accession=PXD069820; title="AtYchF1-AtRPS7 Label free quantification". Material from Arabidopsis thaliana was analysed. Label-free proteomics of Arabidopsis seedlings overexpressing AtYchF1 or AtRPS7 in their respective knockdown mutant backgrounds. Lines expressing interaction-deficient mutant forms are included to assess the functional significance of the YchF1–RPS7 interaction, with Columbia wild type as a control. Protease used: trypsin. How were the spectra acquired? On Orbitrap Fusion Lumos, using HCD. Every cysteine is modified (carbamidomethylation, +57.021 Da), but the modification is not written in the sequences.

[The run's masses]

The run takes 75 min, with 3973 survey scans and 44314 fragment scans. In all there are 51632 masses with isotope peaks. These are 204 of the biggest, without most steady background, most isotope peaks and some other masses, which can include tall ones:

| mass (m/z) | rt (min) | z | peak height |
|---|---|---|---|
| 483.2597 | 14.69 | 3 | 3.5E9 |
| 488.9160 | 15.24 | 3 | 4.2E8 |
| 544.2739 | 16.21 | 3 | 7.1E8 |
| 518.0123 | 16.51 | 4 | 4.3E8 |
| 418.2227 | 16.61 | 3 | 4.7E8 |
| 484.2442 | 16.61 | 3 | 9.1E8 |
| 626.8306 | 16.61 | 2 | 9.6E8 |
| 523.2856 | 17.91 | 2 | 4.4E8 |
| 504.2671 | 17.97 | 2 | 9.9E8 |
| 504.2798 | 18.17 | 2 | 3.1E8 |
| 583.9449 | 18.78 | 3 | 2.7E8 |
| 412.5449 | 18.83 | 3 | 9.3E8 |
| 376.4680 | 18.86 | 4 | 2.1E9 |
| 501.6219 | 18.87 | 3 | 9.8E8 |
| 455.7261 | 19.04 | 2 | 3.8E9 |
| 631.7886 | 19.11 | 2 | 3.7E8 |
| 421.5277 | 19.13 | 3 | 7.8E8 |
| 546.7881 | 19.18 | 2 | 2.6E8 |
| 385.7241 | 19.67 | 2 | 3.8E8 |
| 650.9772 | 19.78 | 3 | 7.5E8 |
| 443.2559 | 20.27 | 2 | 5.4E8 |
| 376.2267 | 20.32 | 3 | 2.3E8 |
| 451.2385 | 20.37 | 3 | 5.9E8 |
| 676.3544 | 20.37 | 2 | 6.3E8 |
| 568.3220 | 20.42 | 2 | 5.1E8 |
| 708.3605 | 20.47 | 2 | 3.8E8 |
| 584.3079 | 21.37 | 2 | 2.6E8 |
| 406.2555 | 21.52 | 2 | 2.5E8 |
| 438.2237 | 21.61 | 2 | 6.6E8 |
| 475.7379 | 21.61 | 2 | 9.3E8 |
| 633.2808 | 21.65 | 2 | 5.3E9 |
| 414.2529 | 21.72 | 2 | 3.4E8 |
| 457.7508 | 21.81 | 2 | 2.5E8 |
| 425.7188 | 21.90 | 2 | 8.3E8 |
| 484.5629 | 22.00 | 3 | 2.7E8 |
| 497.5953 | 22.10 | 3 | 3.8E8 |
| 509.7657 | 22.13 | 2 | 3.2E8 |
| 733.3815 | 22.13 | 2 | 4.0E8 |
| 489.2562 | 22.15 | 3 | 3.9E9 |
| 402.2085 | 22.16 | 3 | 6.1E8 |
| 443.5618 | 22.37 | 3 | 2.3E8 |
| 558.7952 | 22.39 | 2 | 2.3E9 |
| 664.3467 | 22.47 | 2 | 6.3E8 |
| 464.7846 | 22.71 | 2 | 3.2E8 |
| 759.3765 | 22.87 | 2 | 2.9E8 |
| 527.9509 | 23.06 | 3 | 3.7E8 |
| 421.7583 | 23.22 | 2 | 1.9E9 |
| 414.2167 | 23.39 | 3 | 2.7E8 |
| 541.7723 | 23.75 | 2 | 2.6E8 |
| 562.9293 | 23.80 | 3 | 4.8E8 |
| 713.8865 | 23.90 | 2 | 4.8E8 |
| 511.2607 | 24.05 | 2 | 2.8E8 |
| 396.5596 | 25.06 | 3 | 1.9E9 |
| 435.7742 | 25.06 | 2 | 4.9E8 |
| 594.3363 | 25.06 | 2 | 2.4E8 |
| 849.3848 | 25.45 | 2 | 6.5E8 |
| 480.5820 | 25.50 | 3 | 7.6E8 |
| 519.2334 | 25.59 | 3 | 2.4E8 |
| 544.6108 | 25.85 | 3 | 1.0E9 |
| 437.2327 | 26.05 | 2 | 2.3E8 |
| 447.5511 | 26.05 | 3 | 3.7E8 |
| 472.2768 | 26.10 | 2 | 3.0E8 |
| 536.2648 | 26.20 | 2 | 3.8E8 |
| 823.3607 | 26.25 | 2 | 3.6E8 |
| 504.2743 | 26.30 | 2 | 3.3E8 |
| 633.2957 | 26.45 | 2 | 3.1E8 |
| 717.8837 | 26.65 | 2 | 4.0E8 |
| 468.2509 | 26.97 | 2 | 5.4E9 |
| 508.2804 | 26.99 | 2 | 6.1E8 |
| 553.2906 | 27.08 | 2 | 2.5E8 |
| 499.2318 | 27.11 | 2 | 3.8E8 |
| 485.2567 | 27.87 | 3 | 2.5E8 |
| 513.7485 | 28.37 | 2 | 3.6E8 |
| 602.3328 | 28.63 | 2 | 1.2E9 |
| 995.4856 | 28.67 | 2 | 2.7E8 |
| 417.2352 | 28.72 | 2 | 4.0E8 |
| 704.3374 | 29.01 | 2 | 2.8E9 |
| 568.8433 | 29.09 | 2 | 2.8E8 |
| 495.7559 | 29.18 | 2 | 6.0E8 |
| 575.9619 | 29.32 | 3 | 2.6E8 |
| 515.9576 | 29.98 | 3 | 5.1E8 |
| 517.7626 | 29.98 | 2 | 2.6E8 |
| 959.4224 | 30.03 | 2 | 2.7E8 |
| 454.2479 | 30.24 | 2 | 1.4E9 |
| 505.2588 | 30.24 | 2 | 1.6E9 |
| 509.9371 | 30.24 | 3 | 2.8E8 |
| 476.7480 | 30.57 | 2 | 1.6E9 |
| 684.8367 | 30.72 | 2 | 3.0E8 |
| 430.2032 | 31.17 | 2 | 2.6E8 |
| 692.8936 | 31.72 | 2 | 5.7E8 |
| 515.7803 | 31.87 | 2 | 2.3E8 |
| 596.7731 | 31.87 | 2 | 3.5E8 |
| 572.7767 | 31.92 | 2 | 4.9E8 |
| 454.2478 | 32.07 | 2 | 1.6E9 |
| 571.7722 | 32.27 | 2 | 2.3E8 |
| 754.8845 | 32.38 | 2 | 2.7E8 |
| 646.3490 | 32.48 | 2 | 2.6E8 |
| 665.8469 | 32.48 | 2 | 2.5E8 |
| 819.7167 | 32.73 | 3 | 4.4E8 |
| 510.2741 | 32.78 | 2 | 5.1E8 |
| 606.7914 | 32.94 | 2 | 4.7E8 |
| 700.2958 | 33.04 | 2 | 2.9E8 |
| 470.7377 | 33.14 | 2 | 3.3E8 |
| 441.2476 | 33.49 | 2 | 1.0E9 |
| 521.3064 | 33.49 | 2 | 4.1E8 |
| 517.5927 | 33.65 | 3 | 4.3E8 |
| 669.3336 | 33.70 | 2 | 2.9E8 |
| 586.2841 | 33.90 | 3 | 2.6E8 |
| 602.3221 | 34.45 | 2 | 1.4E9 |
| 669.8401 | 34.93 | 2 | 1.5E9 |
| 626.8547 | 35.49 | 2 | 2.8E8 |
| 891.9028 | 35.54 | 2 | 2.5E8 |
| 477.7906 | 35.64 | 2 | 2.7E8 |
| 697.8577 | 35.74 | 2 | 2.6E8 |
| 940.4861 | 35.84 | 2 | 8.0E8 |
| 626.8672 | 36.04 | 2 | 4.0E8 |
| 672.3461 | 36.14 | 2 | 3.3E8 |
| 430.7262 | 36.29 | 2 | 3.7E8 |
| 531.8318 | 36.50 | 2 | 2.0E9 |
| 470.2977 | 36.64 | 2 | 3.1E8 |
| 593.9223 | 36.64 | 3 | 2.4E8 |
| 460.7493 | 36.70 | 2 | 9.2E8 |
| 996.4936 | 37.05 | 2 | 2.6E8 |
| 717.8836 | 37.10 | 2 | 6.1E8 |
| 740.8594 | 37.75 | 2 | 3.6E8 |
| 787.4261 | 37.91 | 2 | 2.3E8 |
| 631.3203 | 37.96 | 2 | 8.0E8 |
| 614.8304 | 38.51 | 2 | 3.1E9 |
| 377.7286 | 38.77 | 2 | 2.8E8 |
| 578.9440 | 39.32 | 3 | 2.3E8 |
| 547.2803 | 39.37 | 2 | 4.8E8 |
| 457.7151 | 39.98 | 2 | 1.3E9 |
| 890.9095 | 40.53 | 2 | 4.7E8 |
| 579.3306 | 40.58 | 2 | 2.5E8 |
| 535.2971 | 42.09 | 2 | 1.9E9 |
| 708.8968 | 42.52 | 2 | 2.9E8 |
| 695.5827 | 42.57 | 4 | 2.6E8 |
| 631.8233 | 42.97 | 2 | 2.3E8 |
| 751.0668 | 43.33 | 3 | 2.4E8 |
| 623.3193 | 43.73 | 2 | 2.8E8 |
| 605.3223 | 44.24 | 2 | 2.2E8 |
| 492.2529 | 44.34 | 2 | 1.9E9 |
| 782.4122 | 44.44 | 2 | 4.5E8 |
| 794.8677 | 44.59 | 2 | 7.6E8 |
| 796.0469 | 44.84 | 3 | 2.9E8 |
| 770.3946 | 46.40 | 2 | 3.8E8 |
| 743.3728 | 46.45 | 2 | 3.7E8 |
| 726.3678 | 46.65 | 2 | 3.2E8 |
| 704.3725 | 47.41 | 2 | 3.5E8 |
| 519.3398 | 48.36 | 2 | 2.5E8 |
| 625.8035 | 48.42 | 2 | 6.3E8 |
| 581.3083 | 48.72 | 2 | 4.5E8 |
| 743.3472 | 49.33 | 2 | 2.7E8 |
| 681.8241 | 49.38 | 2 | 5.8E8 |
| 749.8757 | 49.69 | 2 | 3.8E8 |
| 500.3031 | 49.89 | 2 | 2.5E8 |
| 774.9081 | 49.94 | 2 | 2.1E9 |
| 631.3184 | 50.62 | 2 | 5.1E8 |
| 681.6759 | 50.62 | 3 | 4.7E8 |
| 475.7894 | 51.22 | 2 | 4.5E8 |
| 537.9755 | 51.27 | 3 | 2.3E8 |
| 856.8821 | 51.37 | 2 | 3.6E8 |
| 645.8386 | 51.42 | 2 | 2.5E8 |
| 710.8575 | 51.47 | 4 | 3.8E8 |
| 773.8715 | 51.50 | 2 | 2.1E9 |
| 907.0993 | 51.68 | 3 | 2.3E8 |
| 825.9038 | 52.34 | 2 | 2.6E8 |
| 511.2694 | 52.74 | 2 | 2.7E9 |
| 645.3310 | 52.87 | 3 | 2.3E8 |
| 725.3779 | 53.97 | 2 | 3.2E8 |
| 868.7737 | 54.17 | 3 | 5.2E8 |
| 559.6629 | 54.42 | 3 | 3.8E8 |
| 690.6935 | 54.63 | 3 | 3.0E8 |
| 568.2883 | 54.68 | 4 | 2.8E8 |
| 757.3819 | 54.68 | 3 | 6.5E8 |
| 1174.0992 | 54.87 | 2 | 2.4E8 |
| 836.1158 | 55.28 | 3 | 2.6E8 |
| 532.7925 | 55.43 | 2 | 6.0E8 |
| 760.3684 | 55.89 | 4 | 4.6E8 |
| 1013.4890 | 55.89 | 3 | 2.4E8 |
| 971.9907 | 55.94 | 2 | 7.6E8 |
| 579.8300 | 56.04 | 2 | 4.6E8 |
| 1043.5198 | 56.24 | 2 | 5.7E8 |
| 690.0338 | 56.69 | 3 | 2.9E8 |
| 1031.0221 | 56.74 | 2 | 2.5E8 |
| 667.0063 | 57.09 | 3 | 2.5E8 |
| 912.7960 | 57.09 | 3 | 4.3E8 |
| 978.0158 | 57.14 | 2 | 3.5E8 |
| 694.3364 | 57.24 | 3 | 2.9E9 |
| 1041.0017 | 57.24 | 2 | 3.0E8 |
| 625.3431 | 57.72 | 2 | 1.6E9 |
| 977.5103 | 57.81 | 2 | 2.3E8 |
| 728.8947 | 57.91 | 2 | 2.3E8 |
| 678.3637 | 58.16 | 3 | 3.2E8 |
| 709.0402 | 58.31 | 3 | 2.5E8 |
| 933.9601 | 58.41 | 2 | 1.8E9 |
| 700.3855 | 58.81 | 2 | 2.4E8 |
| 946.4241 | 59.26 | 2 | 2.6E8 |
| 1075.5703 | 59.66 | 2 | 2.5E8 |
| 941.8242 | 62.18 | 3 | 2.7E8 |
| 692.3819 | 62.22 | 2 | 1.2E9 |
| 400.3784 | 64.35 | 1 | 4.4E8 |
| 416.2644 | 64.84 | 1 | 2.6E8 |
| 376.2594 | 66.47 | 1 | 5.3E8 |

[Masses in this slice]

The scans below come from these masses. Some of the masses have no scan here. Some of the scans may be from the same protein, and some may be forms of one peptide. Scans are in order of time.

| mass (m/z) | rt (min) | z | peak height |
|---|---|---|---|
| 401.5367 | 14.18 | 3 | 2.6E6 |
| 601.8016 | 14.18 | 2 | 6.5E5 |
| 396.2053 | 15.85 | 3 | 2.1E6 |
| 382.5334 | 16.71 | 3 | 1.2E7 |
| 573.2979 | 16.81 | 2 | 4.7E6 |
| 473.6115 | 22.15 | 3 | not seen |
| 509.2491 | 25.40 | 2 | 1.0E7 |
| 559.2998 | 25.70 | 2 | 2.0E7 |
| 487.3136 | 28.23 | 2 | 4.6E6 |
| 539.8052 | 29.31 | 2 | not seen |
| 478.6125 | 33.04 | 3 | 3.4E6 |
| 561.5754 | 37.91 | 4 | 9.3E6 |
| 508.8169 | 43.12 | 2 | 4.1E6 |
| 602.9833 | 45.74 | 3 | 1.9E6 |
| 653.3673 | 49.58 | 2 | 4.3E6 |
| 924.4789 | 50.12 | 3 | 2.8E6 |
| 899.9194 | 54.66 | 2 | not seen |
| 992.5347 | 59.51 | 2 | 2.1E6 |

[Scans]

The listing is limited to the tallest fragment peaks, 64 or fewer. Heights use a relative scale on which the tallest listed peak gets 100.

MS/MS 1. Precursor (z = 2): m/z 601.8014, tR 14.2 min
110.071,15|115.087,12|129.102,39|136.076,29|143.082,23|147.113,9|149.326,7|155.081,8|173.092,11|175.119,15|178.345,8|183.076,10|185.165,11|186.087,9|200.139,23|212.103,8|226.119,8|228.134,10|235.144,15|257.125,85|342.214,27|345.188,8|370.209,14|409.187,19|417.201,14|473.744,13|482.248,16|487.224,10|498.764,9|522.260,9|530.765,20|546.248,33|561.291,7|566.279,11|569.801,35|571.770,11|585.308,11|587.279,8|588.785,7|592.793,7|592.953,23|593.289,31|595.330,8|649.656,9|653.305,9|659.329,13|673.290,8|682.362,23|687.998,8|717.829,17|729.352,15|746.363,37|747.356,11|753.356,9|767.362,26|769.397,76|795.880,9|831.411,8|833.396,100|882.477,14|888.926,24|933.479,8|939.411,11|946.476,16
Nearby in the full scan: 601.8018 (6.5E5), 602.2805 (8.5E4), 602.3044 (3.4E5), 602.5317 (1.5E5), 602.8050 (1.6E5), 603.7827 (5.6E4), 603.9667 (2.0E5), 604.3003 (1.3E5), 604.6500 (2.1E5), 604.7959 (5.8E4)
Best match: AANISSIHSM(ox)R 99%
Source protein: Uncharacterized protein T12C14_230 (T12C14_230, Q9LZN7)
Annotation:
- H immonium, 110.071
- a2, 115.087
- b2, 143.082
- y1, 175.119
- internal AN, 186.087
- internal NI-CO, 200.139
- internal NI, 228.134
- b3, 257.125
- a4, 342.214
- y3-CH4SO, 345.188
- b4, 370.209
- y3, 409.187
- y7(2+), 417.201
- y8(2+), 473.744
- y4-CH4SO, 482.248
- y9-CH4SO(2+), 498.764
- y9(2+), 530.765
- y4, 546.248
- y10(2+), 566.279
- p-CH4SO(2+), 569.801
- p-H2O(2+), 592.793
- p-NH3(2+), 593.289
- y5-CH4SO, 595.330
- y5, 659.329
- y6-CH4SO, 682.362
- y6, 746.363
- y7-CH4SO, 769.397
- y7, 833.396
- y8-CH4SO, 882.477
- y8, 946.476

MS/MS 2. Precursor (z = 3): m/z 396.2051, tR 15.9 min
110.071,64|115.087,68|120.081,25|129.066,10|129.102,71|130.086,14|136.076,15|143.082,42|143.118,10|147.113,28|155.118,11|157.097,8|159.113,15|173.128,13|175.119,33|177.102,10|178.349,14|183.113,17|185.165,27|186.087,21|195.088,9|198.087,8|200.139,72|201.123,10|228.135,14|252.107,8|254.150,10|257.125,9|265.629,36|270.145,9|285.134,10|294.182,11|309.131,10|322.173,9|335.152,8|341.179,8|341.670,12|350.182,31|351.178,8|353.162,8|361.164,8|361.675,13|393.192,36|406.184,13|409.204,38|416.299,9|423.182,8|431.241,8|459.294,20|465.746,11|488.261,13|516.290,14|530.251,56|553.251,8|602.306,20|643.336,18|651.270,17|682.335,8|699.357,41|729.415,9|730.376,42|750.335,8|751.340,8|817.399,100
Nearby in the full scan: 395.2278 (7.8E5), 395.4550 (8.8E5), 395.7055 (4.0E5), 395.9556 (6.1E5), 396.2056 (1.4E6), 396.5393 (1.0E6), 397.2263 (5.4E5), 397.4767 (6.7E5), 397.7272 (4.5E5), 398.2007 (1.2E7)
Relative to scan 1, this peptide measures about 15.99 Da lighter. Shared peaks include that scan's b2, b3 and y1. Moved by the same mass, divided by the ion's charge: scan 1's y3 to 393.192, y4 to 530.251, y5 to 643.336, y7 to 817.399, y7(2+) to 409.204.
Best match: AANISSIHSMR 99%
Source protein: Uncharacterized protein T12C14_230 (T12C14_230, Q9LZN7)
Annotation:
- H immonium, 110.071
- a2, 115.087
- b2, 143.082
- internal IS-CO, 173.128
- y1, 175.119
- internal IS-H2O, 183.113
- internal AN, 186.087
- internal NI-CO, 200.139
- internal IS, 201.123
- internal NI, 228.135
- b3, 257.125
- y4(2+), 265.629
- y5(2+), 322.173
- y3, 393.192
- y7(2+), 409.204
- y8(2+), 465.746
- y4, 530.251
- y5, 643.336
- y7, 817.399

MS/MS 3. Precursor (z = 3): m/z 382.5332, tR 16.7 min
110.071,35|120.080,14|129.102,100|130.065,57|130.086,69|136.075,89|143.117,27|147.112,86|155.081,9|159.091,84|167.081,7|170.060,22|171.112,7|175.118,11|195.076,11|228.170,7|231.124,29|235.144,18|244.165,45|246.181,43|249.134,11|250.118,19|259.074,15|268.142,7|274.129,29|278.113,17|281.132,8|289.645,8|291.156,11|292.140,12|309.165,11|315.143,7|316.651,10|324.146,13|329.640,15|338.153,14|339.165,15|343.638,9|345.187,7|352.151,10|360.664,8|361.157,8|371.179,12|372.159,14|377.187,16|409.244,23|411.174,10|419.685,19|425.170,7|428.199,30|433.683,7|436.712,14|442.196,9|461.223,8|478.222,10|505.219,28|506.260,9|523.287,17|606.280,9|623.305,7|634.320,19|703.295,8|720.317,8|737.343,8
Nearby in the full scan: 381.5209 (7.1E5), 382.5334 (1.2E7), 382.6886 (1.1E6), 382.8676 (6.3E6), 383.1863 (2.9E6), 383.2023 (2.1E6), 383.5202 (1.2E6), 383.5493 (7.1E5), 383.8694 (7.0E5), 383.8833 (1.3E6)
Best match: (carb)-KHWQNYVK 80% or K(carb)HWQNYVK 10%
Source protein: Large ribosomal subunit protein eL13z (RPL13B, P41127) (or a close relative)
Annotation (top candidate):
- H immonium, 110.071
- y1-H2O, 129.102
- y1-NH3, 130.086
- Y immonium, 136.075
- y1, 147.112
- W immonium, 159.091
- y2-H2O, 228.170
- y2, 246.181
- internal NY-CO, 250.118
- internal NY, 278.113
- b2-H2O, 291.156
- b2-NH3, 292.140
- b2, 309.165
- internal WQ, 315.143
- internal HW, 324.146
- b5-NH3(2+), 360.664
- y3, 409.244
- b6-NH3(2+), 442.196
- b3-NH3, 478.222
- y4-NH3, 506.260
- y4, 523.287
- b4-NH3, 606.280
- b4, 623.305
- y5-NH3, 634.320
- b5-NH3, 720.317
- b5, 737.343

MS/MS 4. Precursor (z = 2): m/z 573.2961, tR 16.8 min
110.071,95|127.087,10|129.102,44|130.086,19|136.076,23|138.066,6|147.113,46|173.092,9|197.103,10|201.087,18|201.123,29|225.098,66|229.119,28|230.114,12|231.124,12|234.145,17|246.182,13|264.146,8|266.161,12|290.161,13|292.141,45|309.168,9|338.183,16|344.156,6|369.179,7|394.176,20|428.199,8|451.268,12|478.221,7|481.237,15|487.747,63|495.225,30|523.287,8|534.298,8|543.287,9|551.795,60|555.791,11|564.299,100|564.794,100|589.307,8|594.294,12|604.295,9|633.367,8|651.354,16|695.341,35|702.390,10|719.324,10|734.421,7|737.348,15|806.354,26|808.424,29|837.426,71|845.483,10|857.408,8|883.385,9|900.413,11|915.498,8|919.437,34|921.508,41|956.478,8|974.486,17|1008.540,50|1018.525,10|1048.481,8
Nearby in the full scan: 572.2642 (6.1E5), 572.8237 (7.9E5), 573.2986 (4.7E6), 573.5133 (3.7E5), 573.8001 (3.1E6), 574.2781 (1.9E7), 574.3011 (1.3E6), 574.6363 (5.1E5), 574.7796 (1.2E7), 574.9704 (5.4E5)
Best match: (carb)-KHWQNYVK 65% or K(carb)HWQNYVK 25%
Source protein: Large ribosomal subunit protein eL13z (RPL13B, P41127) (or a close relative)
Annotation (top candidate):
- H immonium, 110.071
- y1-H2O, 129.102
- y1-NH3, 130.086
- Y immonium, 136.076
- y1, 147.113
- y2, 246.182
- b2-NH3, 292.141
- b2, 309.168
- b5(2+), 369.179
- b3-NH3, 478.221
- y7(2+), 487.747
- y4, 523.287
- y5, 651.354
- b5, 737.348
- y6, 837.426
- b6-NH3, 883.385
- b6, 900.413
- y7, 974.486

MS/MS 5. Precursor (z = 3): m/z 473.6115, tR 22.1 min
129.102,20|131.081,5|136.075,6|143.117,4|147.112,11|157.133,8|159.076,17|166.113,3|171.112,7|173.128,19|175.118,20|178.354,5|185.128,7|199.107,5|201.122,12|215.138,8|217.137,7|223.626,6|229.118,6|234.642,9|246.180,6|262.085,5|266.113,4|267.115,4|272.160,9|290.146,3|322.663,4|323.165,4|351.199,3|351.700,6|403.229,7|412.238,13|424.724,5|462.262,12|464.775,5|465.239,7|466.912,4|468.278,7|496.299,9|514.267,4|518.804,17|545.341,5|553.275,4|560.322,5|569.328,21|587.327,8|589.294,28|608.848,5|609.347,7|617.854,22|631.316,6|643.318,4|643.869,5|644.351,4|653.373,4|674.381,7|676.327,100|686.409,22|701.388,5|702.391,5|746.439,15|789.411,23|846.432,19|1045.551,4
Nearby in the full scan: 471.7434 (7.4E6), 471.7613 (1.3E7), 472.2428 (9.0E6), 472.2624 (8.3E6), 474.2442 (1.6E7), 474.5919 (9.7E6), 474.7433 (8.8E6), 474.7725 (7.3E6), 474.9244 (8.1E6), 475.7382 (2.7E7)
Best match: LAPTIGIAVDHRR 99%
Source protein: Large ribosomal subunit protein eL13z (RPL13B, P41127)
Annotation:
- a2, 157.133
- y2(2+), 166.113
- y1, 175.118
- b2, 185.128
- y3(2+), 234.642
- internal TIG, 272.160
- y11(3+), 412.238
- y8(2+), 462.262
- y3, 468.278
- y9(2+), 518.804
- y10-H2O(2+), 560.322
- y10(2+), 569.328
- y11-H2O(2+), 608.848
- y11-NH3(2+), 609.347
- y11(2+), 617.854
- y12(2+), 653.373

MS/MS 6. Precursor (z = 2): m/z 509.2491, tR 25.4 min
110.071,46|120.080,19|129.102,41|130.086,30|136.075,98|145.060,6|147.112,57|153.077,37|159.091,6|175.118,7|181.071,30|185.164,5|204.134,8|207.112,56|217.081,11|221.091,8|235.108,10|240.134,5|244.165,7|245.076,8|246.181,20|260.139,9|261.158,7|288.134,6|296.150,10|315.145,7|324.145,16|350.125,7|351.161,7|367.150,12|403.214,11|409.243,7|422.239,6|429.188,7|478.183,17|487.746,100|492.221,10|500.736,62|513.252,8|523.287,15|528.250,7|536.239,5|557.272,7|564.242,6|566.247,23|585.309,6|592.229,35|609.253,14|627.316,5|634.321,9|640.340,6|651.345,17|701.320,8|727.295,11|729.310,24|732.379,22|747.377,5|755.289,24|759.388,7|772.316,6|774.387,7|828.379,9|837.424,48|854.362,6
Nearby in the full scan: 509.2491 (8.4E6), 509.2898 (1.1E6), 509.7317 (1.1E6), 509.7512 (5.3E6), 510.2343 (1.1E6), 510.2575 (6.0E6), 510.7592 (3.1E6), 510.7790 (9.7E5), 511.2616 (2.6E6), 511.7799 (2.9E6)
Best match: (carb)-HWQNYVK 90%
Source protein: Large ribosomal subunit protein eL13z (RPL13B, P41127) (or a close relative)
Annotation:
- H immonium, 110.071
- y1-H2O, 129.102
- y1-NH3, 130.086
- Y immonium, 136.075
- y1, 147.112
- a1, 153.077
- W immonium, 159.091
- b1, 181.071
- y2, 246.181
- internal WQ, 315.145
- b2, 367.150
- y3, 409.243
- internal WQN, 429.188
- b3-NH3, 478.183
- p-NH3(2+), 500.736
- y4, 523.287
- b4-NH3, 592.229
- b4, 609.253
- y5-NH3, 634.321
- y5, 651.345
- b5-NH3, 755.289
- b5, 772.316
- y6, 837.424
- b6-NH3, 854.362

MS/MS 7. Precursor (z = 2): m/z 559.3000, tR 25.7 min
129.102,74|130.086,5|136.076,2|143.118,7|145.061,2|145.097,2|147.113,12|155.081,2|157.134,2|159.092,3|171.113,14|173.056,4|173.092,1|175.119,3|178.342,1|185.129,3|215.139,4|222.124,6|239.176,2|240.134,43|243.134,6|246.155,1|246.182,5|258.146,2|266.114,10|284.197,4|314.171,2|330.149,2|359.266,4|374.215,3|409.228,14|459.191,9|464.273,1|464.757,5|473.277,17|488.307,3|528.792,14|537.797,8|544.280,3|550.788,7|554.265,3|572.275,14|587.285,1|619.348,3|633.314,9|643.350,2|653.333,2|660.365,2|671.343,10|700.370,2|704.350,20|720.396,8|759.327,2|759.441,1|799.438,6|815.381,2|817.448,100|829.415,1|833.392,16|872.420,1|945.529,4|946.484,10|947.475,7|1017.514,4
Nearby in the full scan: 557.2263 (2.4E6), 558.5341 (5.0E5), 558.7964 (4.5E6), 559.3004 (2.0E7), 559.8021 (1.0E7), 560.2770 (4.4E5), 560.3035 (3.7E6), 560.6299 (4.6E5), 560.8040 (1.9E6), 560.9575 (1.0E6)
Best match: (carb)-EKPTMELVK 85% or anything else 15%
Source protein: Large ribosomal subunit protein eL13z (RPL13B, P41127)
Annotation:
- y1-H2O, 129.102
- y1-NH3, 130.086
- a1, 145.061
- y1, 147.113
- b1, 173.056
- y2, 246.182
- internal PTM, 330.149
- y3, 359.266
- y7(2+), 409.228
- internal PTME, 459.191
- y8-H2O(2+), 464.273
- y8(2+), 473.277
- y4, 488.307
- p-NH3(2+), 550.788
- internal PTMEL, 572.275
- y5, 619.348
- internal PTMELV, 671.343
- y6, 720.396
- b6, 759.327
- y7-H2O, 799.438
- y7, 817.448
- b7, 872.420

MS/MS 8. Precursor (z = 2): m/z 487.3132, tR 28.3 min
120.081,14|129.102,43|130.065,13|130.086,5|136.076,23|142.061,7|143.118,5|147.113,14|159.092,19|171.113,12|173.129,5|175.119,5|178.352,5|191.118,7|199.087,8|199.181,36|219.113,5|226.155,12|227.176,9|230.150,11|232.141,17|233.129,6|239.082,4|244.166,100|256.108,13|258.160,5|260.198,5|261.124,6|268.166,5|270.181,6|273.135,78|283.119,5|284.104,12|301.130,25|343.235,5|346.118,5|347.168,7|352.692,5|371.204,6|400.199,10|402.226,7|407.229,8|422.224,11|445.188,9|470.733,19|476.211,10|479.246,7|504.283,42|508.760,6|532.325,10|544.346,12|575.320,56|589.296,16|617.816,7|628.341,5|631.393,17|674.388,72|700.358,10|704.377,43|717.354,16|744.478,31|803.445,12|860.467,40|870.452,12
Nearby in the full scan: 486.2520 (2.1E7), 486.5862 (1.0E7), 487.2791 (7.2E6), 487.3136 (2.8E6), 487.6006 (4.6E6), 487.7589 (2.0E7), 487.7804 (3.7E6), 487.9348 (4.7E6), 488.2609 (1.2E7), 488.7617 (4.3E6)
Best match: TKLVIFPR 90%
Source protein: Large ribosomal subunit protein eL13z (RPL13B, P41127)
Annotation:
- F immonium, 120.081
- y1, 175.119
- b2, 230.150
- b3, 343.235
- y4, 532.325
- y5, 631.393
- y6, 744.478
Apparently also in the isolation window: LGVCANVLK (2+, m/z 487.28): y1 147.113, b2 171.113, y2 260.198, b3 270.181, y5 544.346, y6 704.377, y7 803.445, y8 860.467

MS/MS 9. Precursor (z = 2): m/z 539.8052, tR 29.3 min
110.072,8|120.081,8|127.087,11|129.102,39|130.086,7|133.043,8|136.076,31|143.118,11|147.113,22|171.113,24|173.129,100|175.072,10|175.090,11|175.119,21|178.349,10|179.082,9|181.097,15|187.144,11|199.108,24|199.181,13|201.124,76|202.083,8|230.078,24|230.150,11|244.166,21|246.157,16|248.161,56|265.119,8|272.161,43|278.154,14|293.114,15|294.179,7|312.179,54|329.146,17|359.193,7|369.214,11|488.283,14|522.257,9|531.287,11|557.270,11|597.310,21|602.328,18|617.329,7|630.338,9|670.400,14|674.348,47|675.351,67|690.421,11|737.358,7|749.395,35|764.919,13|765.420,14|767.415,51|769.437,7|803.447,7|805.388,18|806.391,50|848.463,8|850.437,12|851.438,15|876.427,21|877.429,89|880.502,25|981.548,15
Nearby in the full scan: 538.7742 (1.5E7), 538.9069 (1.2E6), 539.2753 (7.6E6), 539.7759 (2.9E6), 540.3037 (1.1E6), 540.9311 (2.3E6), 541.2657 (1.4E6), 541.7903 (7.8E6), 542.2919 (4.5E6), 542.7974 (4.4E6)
Best match: PTIGIAVDHR 99%
Source protein: Large ribosomal subunit protein eL13z (RPL13B, P41127)
Annotation:
- H immonium, 110.072
- a2, 171.113
- y1, 175.119
- b2-H2O, 181.097
- b2, 199.108
- internal TIG, 272.161
- b3-H2O, 294.179
- y2, 312.179
- b4, 369.214
- p-NH3(2+), 531.287
- y5, 597.310
- y8, 880.502
- y9, 981.548

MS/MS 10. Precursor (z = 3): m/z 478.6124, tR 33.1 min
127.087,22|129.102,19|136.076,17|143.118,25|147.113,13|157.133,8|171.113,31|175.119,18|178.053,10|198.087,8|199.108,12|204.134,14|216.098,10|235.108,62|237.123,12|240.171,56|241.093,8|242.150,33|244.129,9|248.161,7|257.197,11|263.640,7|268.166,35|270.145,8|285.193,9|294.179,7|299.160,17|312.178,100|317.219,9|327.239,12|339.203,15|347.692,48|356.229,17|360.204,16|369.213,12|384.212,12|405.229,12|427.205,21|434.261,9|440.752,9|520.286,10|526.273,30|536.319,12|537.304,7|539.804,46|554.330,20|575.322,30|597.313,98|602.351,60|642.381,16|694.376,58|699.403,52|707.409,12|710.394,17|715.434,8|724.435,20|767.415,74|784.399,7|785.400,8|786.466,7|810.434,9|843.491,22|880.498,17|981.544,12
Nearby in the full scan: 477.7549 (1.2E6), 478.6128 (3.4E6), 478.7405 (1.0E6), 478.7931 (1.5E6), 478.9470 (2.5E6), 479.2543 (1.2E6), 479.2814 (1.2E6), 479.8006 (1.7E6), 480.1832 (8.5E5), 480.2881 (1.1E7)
Relative to scan 9, this peptide measures about 355.22 Da heavier. The peaks in common include that scan's y1, y2, y5, y8 and y9. Shifted by that mass: scan 9's b2 to 554.330 (b5 here), b4 to 724.435 (b7 here).
Best match: (carb)-KLAPTIGIAVDHR 70% or anything else 30%
Source protein: Large ribosomal subunit protein eL13z (RPL13B, P41127), if the peptide is right
Annotation:
- internal IG-CO, 143.118
- internal IG, 171.113
- y1, 175.119
- internal PT, 199.108
- internal GIA, 242.150
- a2, 257.197
- y4(2+), 263.640
- b2-NH3, 268.166
- internal APT, 270.145
- b2, 285.193
- y5(2+), 299.160
- y2, 312.178
- b3-NH3, 339.203
- b3, 356.229
- y10(3+), 360.204
- internal PTIG, 369.213
- y7(2+), 384.212
- y3, 427.205
- y8(2+), 440.752
- y4, 526.273
- b5-H2O, 536.319
- b5-NH3, 537.304
- y10(2+), 539.804
- b5, 554.330
- y11(2+), 575.322
- y5, 597.313
- b7-NH3, 707.409
- y6, 710.394
- b7, 724.435
- y7, 767.415
- y8, 880.498
- y9, 981.544

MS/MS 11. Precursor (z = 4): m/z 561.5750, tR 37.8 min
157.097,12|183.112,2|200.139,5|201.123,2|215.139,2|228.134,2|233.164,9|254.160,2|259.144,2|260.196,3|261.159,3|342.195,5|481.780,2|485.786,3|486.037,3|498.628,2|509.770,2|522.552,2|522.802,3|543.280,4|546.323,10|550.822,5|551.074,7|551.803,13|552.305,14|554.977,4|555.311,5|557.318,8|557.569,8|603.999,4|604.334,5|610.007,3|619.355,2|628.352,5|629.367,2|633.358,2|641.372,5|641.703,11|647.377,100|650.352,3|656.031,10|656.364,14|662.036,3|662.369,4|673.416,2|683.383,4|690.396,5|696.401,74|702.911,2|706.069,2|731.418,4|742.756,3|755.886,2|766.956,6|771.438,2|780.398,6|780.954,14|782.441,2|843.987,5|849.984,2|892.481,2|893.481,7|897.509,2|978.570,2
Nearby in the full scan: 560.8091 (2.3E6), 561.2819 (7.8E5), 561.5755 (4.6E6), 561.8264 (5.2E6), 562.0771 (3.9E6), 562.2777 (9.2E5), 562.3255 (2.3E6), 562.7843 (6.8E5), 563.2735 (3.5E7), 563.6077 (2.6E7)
Best match: (carb)-IFPRPTSGPLRPVVHGQTLK 80% or anything else 20%
Source protein: Large ribosomal subunit protein eL13z (RPL13B, P41127) (or a close relative), if the peptide is right
Annotation:
- b1, 157.097
- internal TL, 215.139
- internal PR, 254.160
- y2, 260.196
- y6(2+), 342.195
- y18(4+), 485.786
- y18(4+) iso1, 486.037
- y19(4+), 522.552
- y19(4+) iso1, 522.802
- y5, 546.323
- b10(2+), 555.311
- b4, 557.318
- b17(3+), 628.352
- b11(2+), 633.358
- y18(3+), 647.377
- b18(3+), 662.036
- b18(3+) iso1, 662.369
- y6, 683.383
- y19(3+), 696.401
- b13(2+), 731.418
- b14(2+), 780.954
- y16(2+), 843.987
- y9, 978.570

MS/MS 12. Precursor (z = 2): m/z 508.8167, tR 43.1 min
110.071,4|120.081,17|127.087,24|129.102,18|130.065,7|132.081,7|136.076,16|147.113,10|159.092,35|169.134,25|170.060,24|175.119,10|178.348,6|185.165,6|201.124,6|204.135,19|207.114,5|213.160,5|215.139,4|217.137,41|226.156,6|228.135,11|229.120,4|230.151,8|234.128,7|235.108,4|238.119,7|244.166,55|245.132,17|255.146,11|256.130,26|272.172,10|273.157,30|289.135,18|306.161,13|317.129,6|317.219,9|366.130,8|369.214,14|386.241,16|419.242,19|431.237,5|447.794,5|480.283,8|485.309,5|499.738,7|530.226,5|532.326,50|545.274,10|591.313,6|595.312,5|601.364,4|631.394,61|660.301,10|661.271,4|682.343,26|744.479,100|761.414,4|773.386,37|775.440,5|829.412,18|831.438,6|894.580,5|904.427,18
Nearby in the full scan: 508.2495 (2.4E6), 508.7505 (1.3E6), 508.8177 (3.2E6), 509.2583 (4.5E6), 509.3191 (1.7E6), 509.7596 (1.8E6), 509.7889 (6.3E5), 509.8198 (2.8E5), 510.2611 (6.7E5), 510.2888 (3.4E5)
Relative to scan 8, this peptide measures about 43.01 Da heavier. Recurring here: that scan's y1, y4, y5 and y6. Shifted by that mass: that scan's b2 to 273.157, b3 to 386.241.
Best match: (carb)-TKLVIFPR 60% or TK(carb)LVIFPR 30%
Source protein: Large ribosomal subunit protein eL13z (RPL13B, P41127)
Annotation (top candidate):
- F immonium, 120.081
- y1, 175.119
- b2-H2O, 255.146
- b2-NH3, 256.130
- y2, 272.172
- b2, 273.157
- b3-NH3, 369.214
- b3, 386.241
- y3, 419.242
- b4, 485.309
- y4, 532.326
- y5, 631.394
- y6, 744.479

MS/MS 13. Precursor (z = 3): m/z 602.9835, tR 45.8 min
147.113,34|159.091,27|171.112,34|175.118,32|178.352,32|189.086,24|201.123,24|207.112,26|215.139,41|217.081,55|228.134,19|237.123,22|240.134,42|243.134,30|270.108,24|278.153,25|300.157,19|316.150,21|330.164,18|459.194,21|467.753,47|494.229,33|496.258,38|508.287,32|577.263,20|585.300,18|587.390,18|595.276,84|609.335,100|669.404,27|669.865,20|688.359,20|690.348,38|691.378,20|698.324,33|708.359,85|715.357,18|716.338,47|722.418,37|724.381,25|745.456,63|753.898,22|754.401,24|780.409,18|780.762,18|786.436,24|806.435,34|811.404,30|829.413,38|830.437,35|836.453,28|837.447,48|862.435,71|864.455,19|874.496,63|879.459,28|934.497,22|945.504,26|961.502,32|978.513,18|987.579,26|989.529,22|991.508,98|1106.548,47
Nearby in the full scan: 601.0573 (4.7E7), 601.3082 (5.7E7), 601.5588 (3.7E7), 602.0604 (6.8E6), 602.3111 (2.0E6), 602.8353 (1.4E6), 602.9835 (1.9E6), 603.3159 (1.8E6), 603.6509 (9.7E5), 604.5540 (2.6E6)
Best match: EKPTMELVK(carb)LTSEMK 90%
Source protein: Large ribosomal subunit protein eL13z (RPL13B, P41127)
Annotation:
- y1, 147.113
- b2-H2O, 240.134
- y2, 278.153
- internal PTME, 459.194
- y4, 494.229
- y5-H2O, 577.263
- y5, 595.276
- y6-H2O, 690.348
- b6-H2O, 698.324
- y6, 708.359
- b7-H2O, 811.404
- b7, 829.413
- y14-H2O(2+), 830.437
- y7-NH3, 862.435
- y7, 879.459
- y8-NH3, 961.502

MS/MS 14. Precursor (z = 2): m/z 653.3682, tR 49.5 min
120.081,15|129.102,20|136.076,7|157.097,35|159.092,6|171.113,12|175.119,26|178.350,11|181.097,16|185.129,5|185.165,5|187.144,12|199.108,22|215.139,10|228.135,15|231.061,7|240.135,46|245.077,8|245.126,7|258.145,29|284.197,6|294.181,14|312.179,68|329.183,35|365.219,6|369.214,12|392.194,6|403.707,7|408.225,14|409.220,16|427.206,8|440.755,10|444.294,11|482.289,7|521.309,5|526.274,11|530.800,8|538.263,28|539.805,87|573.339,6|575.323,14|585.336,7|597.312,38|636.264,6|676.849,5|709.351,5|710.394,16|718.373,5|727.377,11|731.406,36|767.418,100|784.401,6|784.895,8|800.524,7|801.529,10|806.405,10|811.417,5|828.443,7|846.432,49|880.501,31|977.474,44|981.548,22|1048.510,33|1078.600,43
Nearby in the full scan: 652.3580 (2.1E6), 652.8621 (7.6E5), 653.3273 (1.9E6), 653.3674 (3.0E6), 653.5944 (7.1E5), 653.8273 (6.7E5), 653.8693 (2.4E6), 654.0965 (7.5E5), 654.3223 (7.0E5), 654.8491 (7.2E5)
Relative to scan 9, this peptide measures about 227.13 Da heavier. Shared peaks include scan 9's y1, y2, y5, y8 and y9.
Best match: (carb)-LAPTIGIAVDHR 90%
Source protein: Large ribosomal subunit protein eL13z (RPL13B, P41127)
Annotation:
- a1, 129.102
- b1, 157.097
- internal IG, 171.113
- y1, 175.119
- internal PT-H2O, 181.097
- internal IA, 185.129
- internal TI-CO, 187.144
- internal PT, 199.108
- internal TI, 215.139
- b2, 228.135
- internal IGI, 284.197
- y2, 312.179
- internal PTIG, 369.214
- b4-H2O, 408.225
- y3, 427.206
- y8(2+), 440.755
- b5-H2O, 521.309
- y4, 526.274
- y10-H2O(2+), 530.800
- y10(2+), 539.805
- y11(2+), 575.323
- y5, 597.312
- y6, 710.394
- y7, 767.418
- y8, 880.501
- y9, 981.548
- y10, 1078.600

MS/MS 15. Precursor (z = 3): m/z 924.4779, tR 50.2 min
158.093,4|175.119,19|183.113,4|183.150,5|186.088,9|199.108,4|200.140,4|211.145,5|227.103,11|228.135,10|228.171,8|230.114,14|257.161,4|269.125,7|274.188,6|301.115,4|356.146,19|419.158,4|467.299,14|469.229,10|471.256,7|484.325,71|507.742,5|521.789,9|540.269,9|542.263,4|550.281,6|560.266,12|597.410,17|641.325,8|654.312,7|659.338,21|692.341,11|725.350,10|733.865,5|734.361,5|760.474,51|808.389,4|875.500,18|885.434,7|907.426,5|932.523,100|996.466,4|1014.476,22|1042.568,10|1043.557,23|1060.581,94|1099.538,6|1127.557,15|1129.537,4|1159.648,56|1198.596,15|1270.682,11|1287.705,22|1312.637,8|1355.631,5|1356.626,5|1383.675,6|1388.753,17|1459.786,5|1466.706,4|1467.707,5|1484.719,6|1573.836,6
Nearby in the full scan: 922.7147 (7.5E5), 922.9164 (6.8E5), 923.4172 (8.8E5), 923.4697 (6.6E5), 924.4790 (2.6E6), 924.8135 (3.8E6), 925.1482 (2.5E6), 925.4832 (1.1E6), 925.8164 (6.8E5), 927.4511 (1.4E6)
Best match: VKAGDSTPEELANATQVQGDYLPIVR 99%
Source protein: Large ribosomal subunit protein eL13z (RPL13B, P41127)
Annotation:
- y1-NH3, 158.093
- y1, 175.119
- internal AN, 186.088
- internal TP, 199.108
- internal KA, 200.140
- b2-NH3, 211.145
- internal PE, 227.103
- internal QV, 228.135
- b2, 228.171
- internal TQ, 230.114
- y2-NH3, 257.161
- y2, 274.188
- internal QGD, 301.115
- internal PEE, 356.146
- y4-NH3, 467.299
- internal PEEL, 469.229
- b5, 471.256
- y4, 484.325
- b10(2+), 507.742
- y9-H2O(2+), 521.789
- internal PEELA, 540.269
- y5, 597.410
- b7-H2O, 641.325
- internal PEELAN, 654.312
- b7, 659.338
- b14(2+), 692.341
- b15-H2O(2+), 733.865
- b15-NH3(2+), 734.361
- y6, 760.474
- y7, 875.500
- b9, 885.434
- y8, 932.523
- b10-H2O, 996.466
- b10, 1014.476
- y9-H2O, 1042.568
- y9-NH3, 1043.557
- y9, 1060.581
- b11, 1127.557
- y10, 1159.648
- b12, 1198.596
- y11-NH3, 1270.682
- y11, 1287.705
- b13, 1312.637
- b14, 1383.675
- y12, 1388.753
- y13, 1459.786
- b15-H2O, 1466.706
- b15-NH3, 1467.707
- b15, 1484.719
- y14, 1573.836

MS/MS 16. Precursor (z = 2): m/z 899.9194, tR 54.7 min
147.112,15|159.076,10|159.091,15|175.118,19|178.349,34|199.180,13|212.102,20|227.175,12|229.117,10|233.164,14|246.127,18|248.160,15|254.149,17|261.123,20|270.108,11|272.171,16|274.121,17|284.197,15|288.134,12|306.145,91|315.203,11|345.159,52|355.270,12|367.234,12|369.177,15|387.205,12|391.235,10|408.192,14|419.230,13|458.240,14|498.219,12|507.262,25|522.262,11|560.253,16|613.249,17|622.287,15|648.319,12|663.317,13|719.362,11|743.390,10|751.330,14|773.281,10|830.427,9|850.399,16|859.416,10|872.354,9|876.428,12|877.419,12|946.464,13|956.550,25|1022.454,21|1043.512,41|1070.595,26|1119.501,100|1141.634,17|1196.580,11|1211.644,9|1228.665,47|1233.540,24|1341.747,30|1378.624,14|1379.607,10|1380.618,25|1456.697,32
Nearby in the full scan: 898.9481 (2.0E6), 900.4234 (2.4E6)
Best match: TGFLFNPGDVEDCVTK 99%
Source protein: Sulfoquinovosyl transferase SQD2 (SQD2, Q8S4F6)
Annotation:
- y1, 147.112
- b2, 159.076
- y2, 248.160
- internal PGD, 270.108
- b3-H2O, 288.134
- b3, 306.145
- internal PGDV, 369.177
- a4, 391.235
- b4, 419.230
- internal PGDVE, 498.219
- y4, 507.262
- y10(2+), 560.253
- internal PGDVED, 613.249
- y5, 622.287
- b6-NH3, 663.317
- y6, 751.330
- y7, 850.399
- y9, 1022.454
- y10, 1119.501
- y11, 1233.540
- y12, 1380.618

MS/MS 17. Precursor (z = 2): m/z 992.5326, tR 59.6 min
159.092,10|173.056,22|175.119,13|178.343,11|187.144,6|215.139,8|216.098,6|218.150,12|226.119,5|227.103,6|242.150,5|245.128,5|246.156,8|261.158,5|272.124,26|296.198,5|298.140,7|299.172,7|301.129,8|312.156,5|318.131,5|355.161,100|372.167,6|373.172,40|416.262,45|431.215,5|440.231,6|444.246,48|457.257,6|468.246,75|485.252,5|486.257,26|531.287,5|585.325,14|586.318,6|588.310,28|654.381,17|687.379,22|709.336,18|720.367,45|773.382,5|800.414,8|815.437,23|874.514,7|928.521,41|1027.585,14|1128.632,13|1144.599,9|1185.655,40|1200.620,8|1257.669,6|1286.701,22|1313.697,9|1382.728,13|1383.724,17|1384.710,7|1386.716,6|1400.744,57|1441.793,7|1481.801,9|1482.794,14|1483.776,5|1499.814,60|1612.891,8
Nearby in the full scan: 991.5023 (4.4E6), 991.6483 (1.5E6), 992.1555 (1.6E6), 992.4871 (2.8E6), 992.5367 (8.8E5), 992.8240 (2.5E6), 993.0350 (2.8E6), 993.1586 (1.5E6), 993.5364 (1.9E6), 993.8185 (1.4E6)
Best match: WGGALLELSQFQPIPEAK 99%
Source protein: Mitochondrial import receptor subunit TOM20-2 (TOM20-2, P82873)
Annotation:
- W immonium, 159.092
- y2, 218.150
- b3, 301.129
- b4, 372.167
- y4, 444.246
- a5, 457.257
- b5, 485.252
- y6, 654.381
- y10, 1144.599
- y11, 1257.669
- y12, 1386.716
- y13-H2O, 1481.801
- y13-NH3, 1482.794
- y13, 1499.814
- y14, 1612.891

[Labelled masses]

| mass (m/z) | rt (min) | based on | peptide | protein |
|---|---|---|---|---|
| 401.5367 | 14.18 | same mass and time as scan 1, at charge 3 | AANISSIHSM(ox)R | Uncharacterized protein T12C14_230 (Q9LZN7) |
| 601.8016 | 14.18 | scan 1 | AANISSIHSM(ox)R | Uncharacterized protein T12C14_230 (Q9LZN7) |
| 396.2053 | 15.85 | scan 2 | AANISSIHSMR | Uncharacterized protein T12C14_230 (Q9LZN7) |
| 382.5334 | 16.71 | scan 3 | (carb)-KHWQNYVK (site uncertain) | RPL13B (or a close relative) |
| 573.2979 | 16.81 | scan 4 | (carb)-KHWQNYVK (site uncertain) | RPL13B (or a close relative) |
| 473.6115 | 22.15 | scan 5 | LAPTIGIAVDHRR | RPL13B |
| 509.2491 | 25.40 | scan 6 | (carb)-HWQNYVK | RPL13B (or a close relative) |
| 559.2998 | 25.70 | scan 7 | (carb)-EKPTMELVK | RPL13B |
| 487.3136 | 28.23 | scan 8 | TKLVIFPR | RPL13B |
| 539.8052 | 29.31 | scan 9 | PTIGIAVDHR | RPL13B |
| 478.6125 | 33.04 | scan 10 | (carb)-KLAPTIGIAVDHR (uncertain) | RPL13B, if the peptide is right |
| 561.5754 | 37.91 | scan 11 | (carb)-IFPRPTSGPLRPVVHGQTLK (uncertain) | RPL13B (or a close relative), if the peptide is right |
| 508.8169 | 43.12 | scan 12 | (carb)-TKLVIFPR (site uncertain) | RPL13B |
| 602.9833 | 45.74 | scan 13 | EKPTMELVK(carb)LTSEMK | RPL13B |
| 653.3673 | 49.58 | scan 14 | (carb)-LAPTIGIAVDHR | RPL13B |
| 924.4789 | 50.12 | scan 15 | VKAGDSTPEELANATQVQGDYLPIVR | RPL13B |
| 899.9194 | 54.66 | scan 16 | TGFLFNPGDVEDCVTK | SQD2 |
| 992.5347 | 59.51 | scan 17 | WGGALLELSQFQPIPEAK | TOM20-2 |

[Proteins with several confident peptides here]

- Scans 3, 4, 5, 6, 7, 8, 9, 12, 13, 14 and 15: 9 peptides of Large ribosomal subunit protein eL13z (RPL13B, P41127). These scans cover residues 14-21, 88-100, 120-127 and 132-172 of its 206 residues. 2 of the peptides could also come from a close relative. Scans 10 and 11 may belong here too.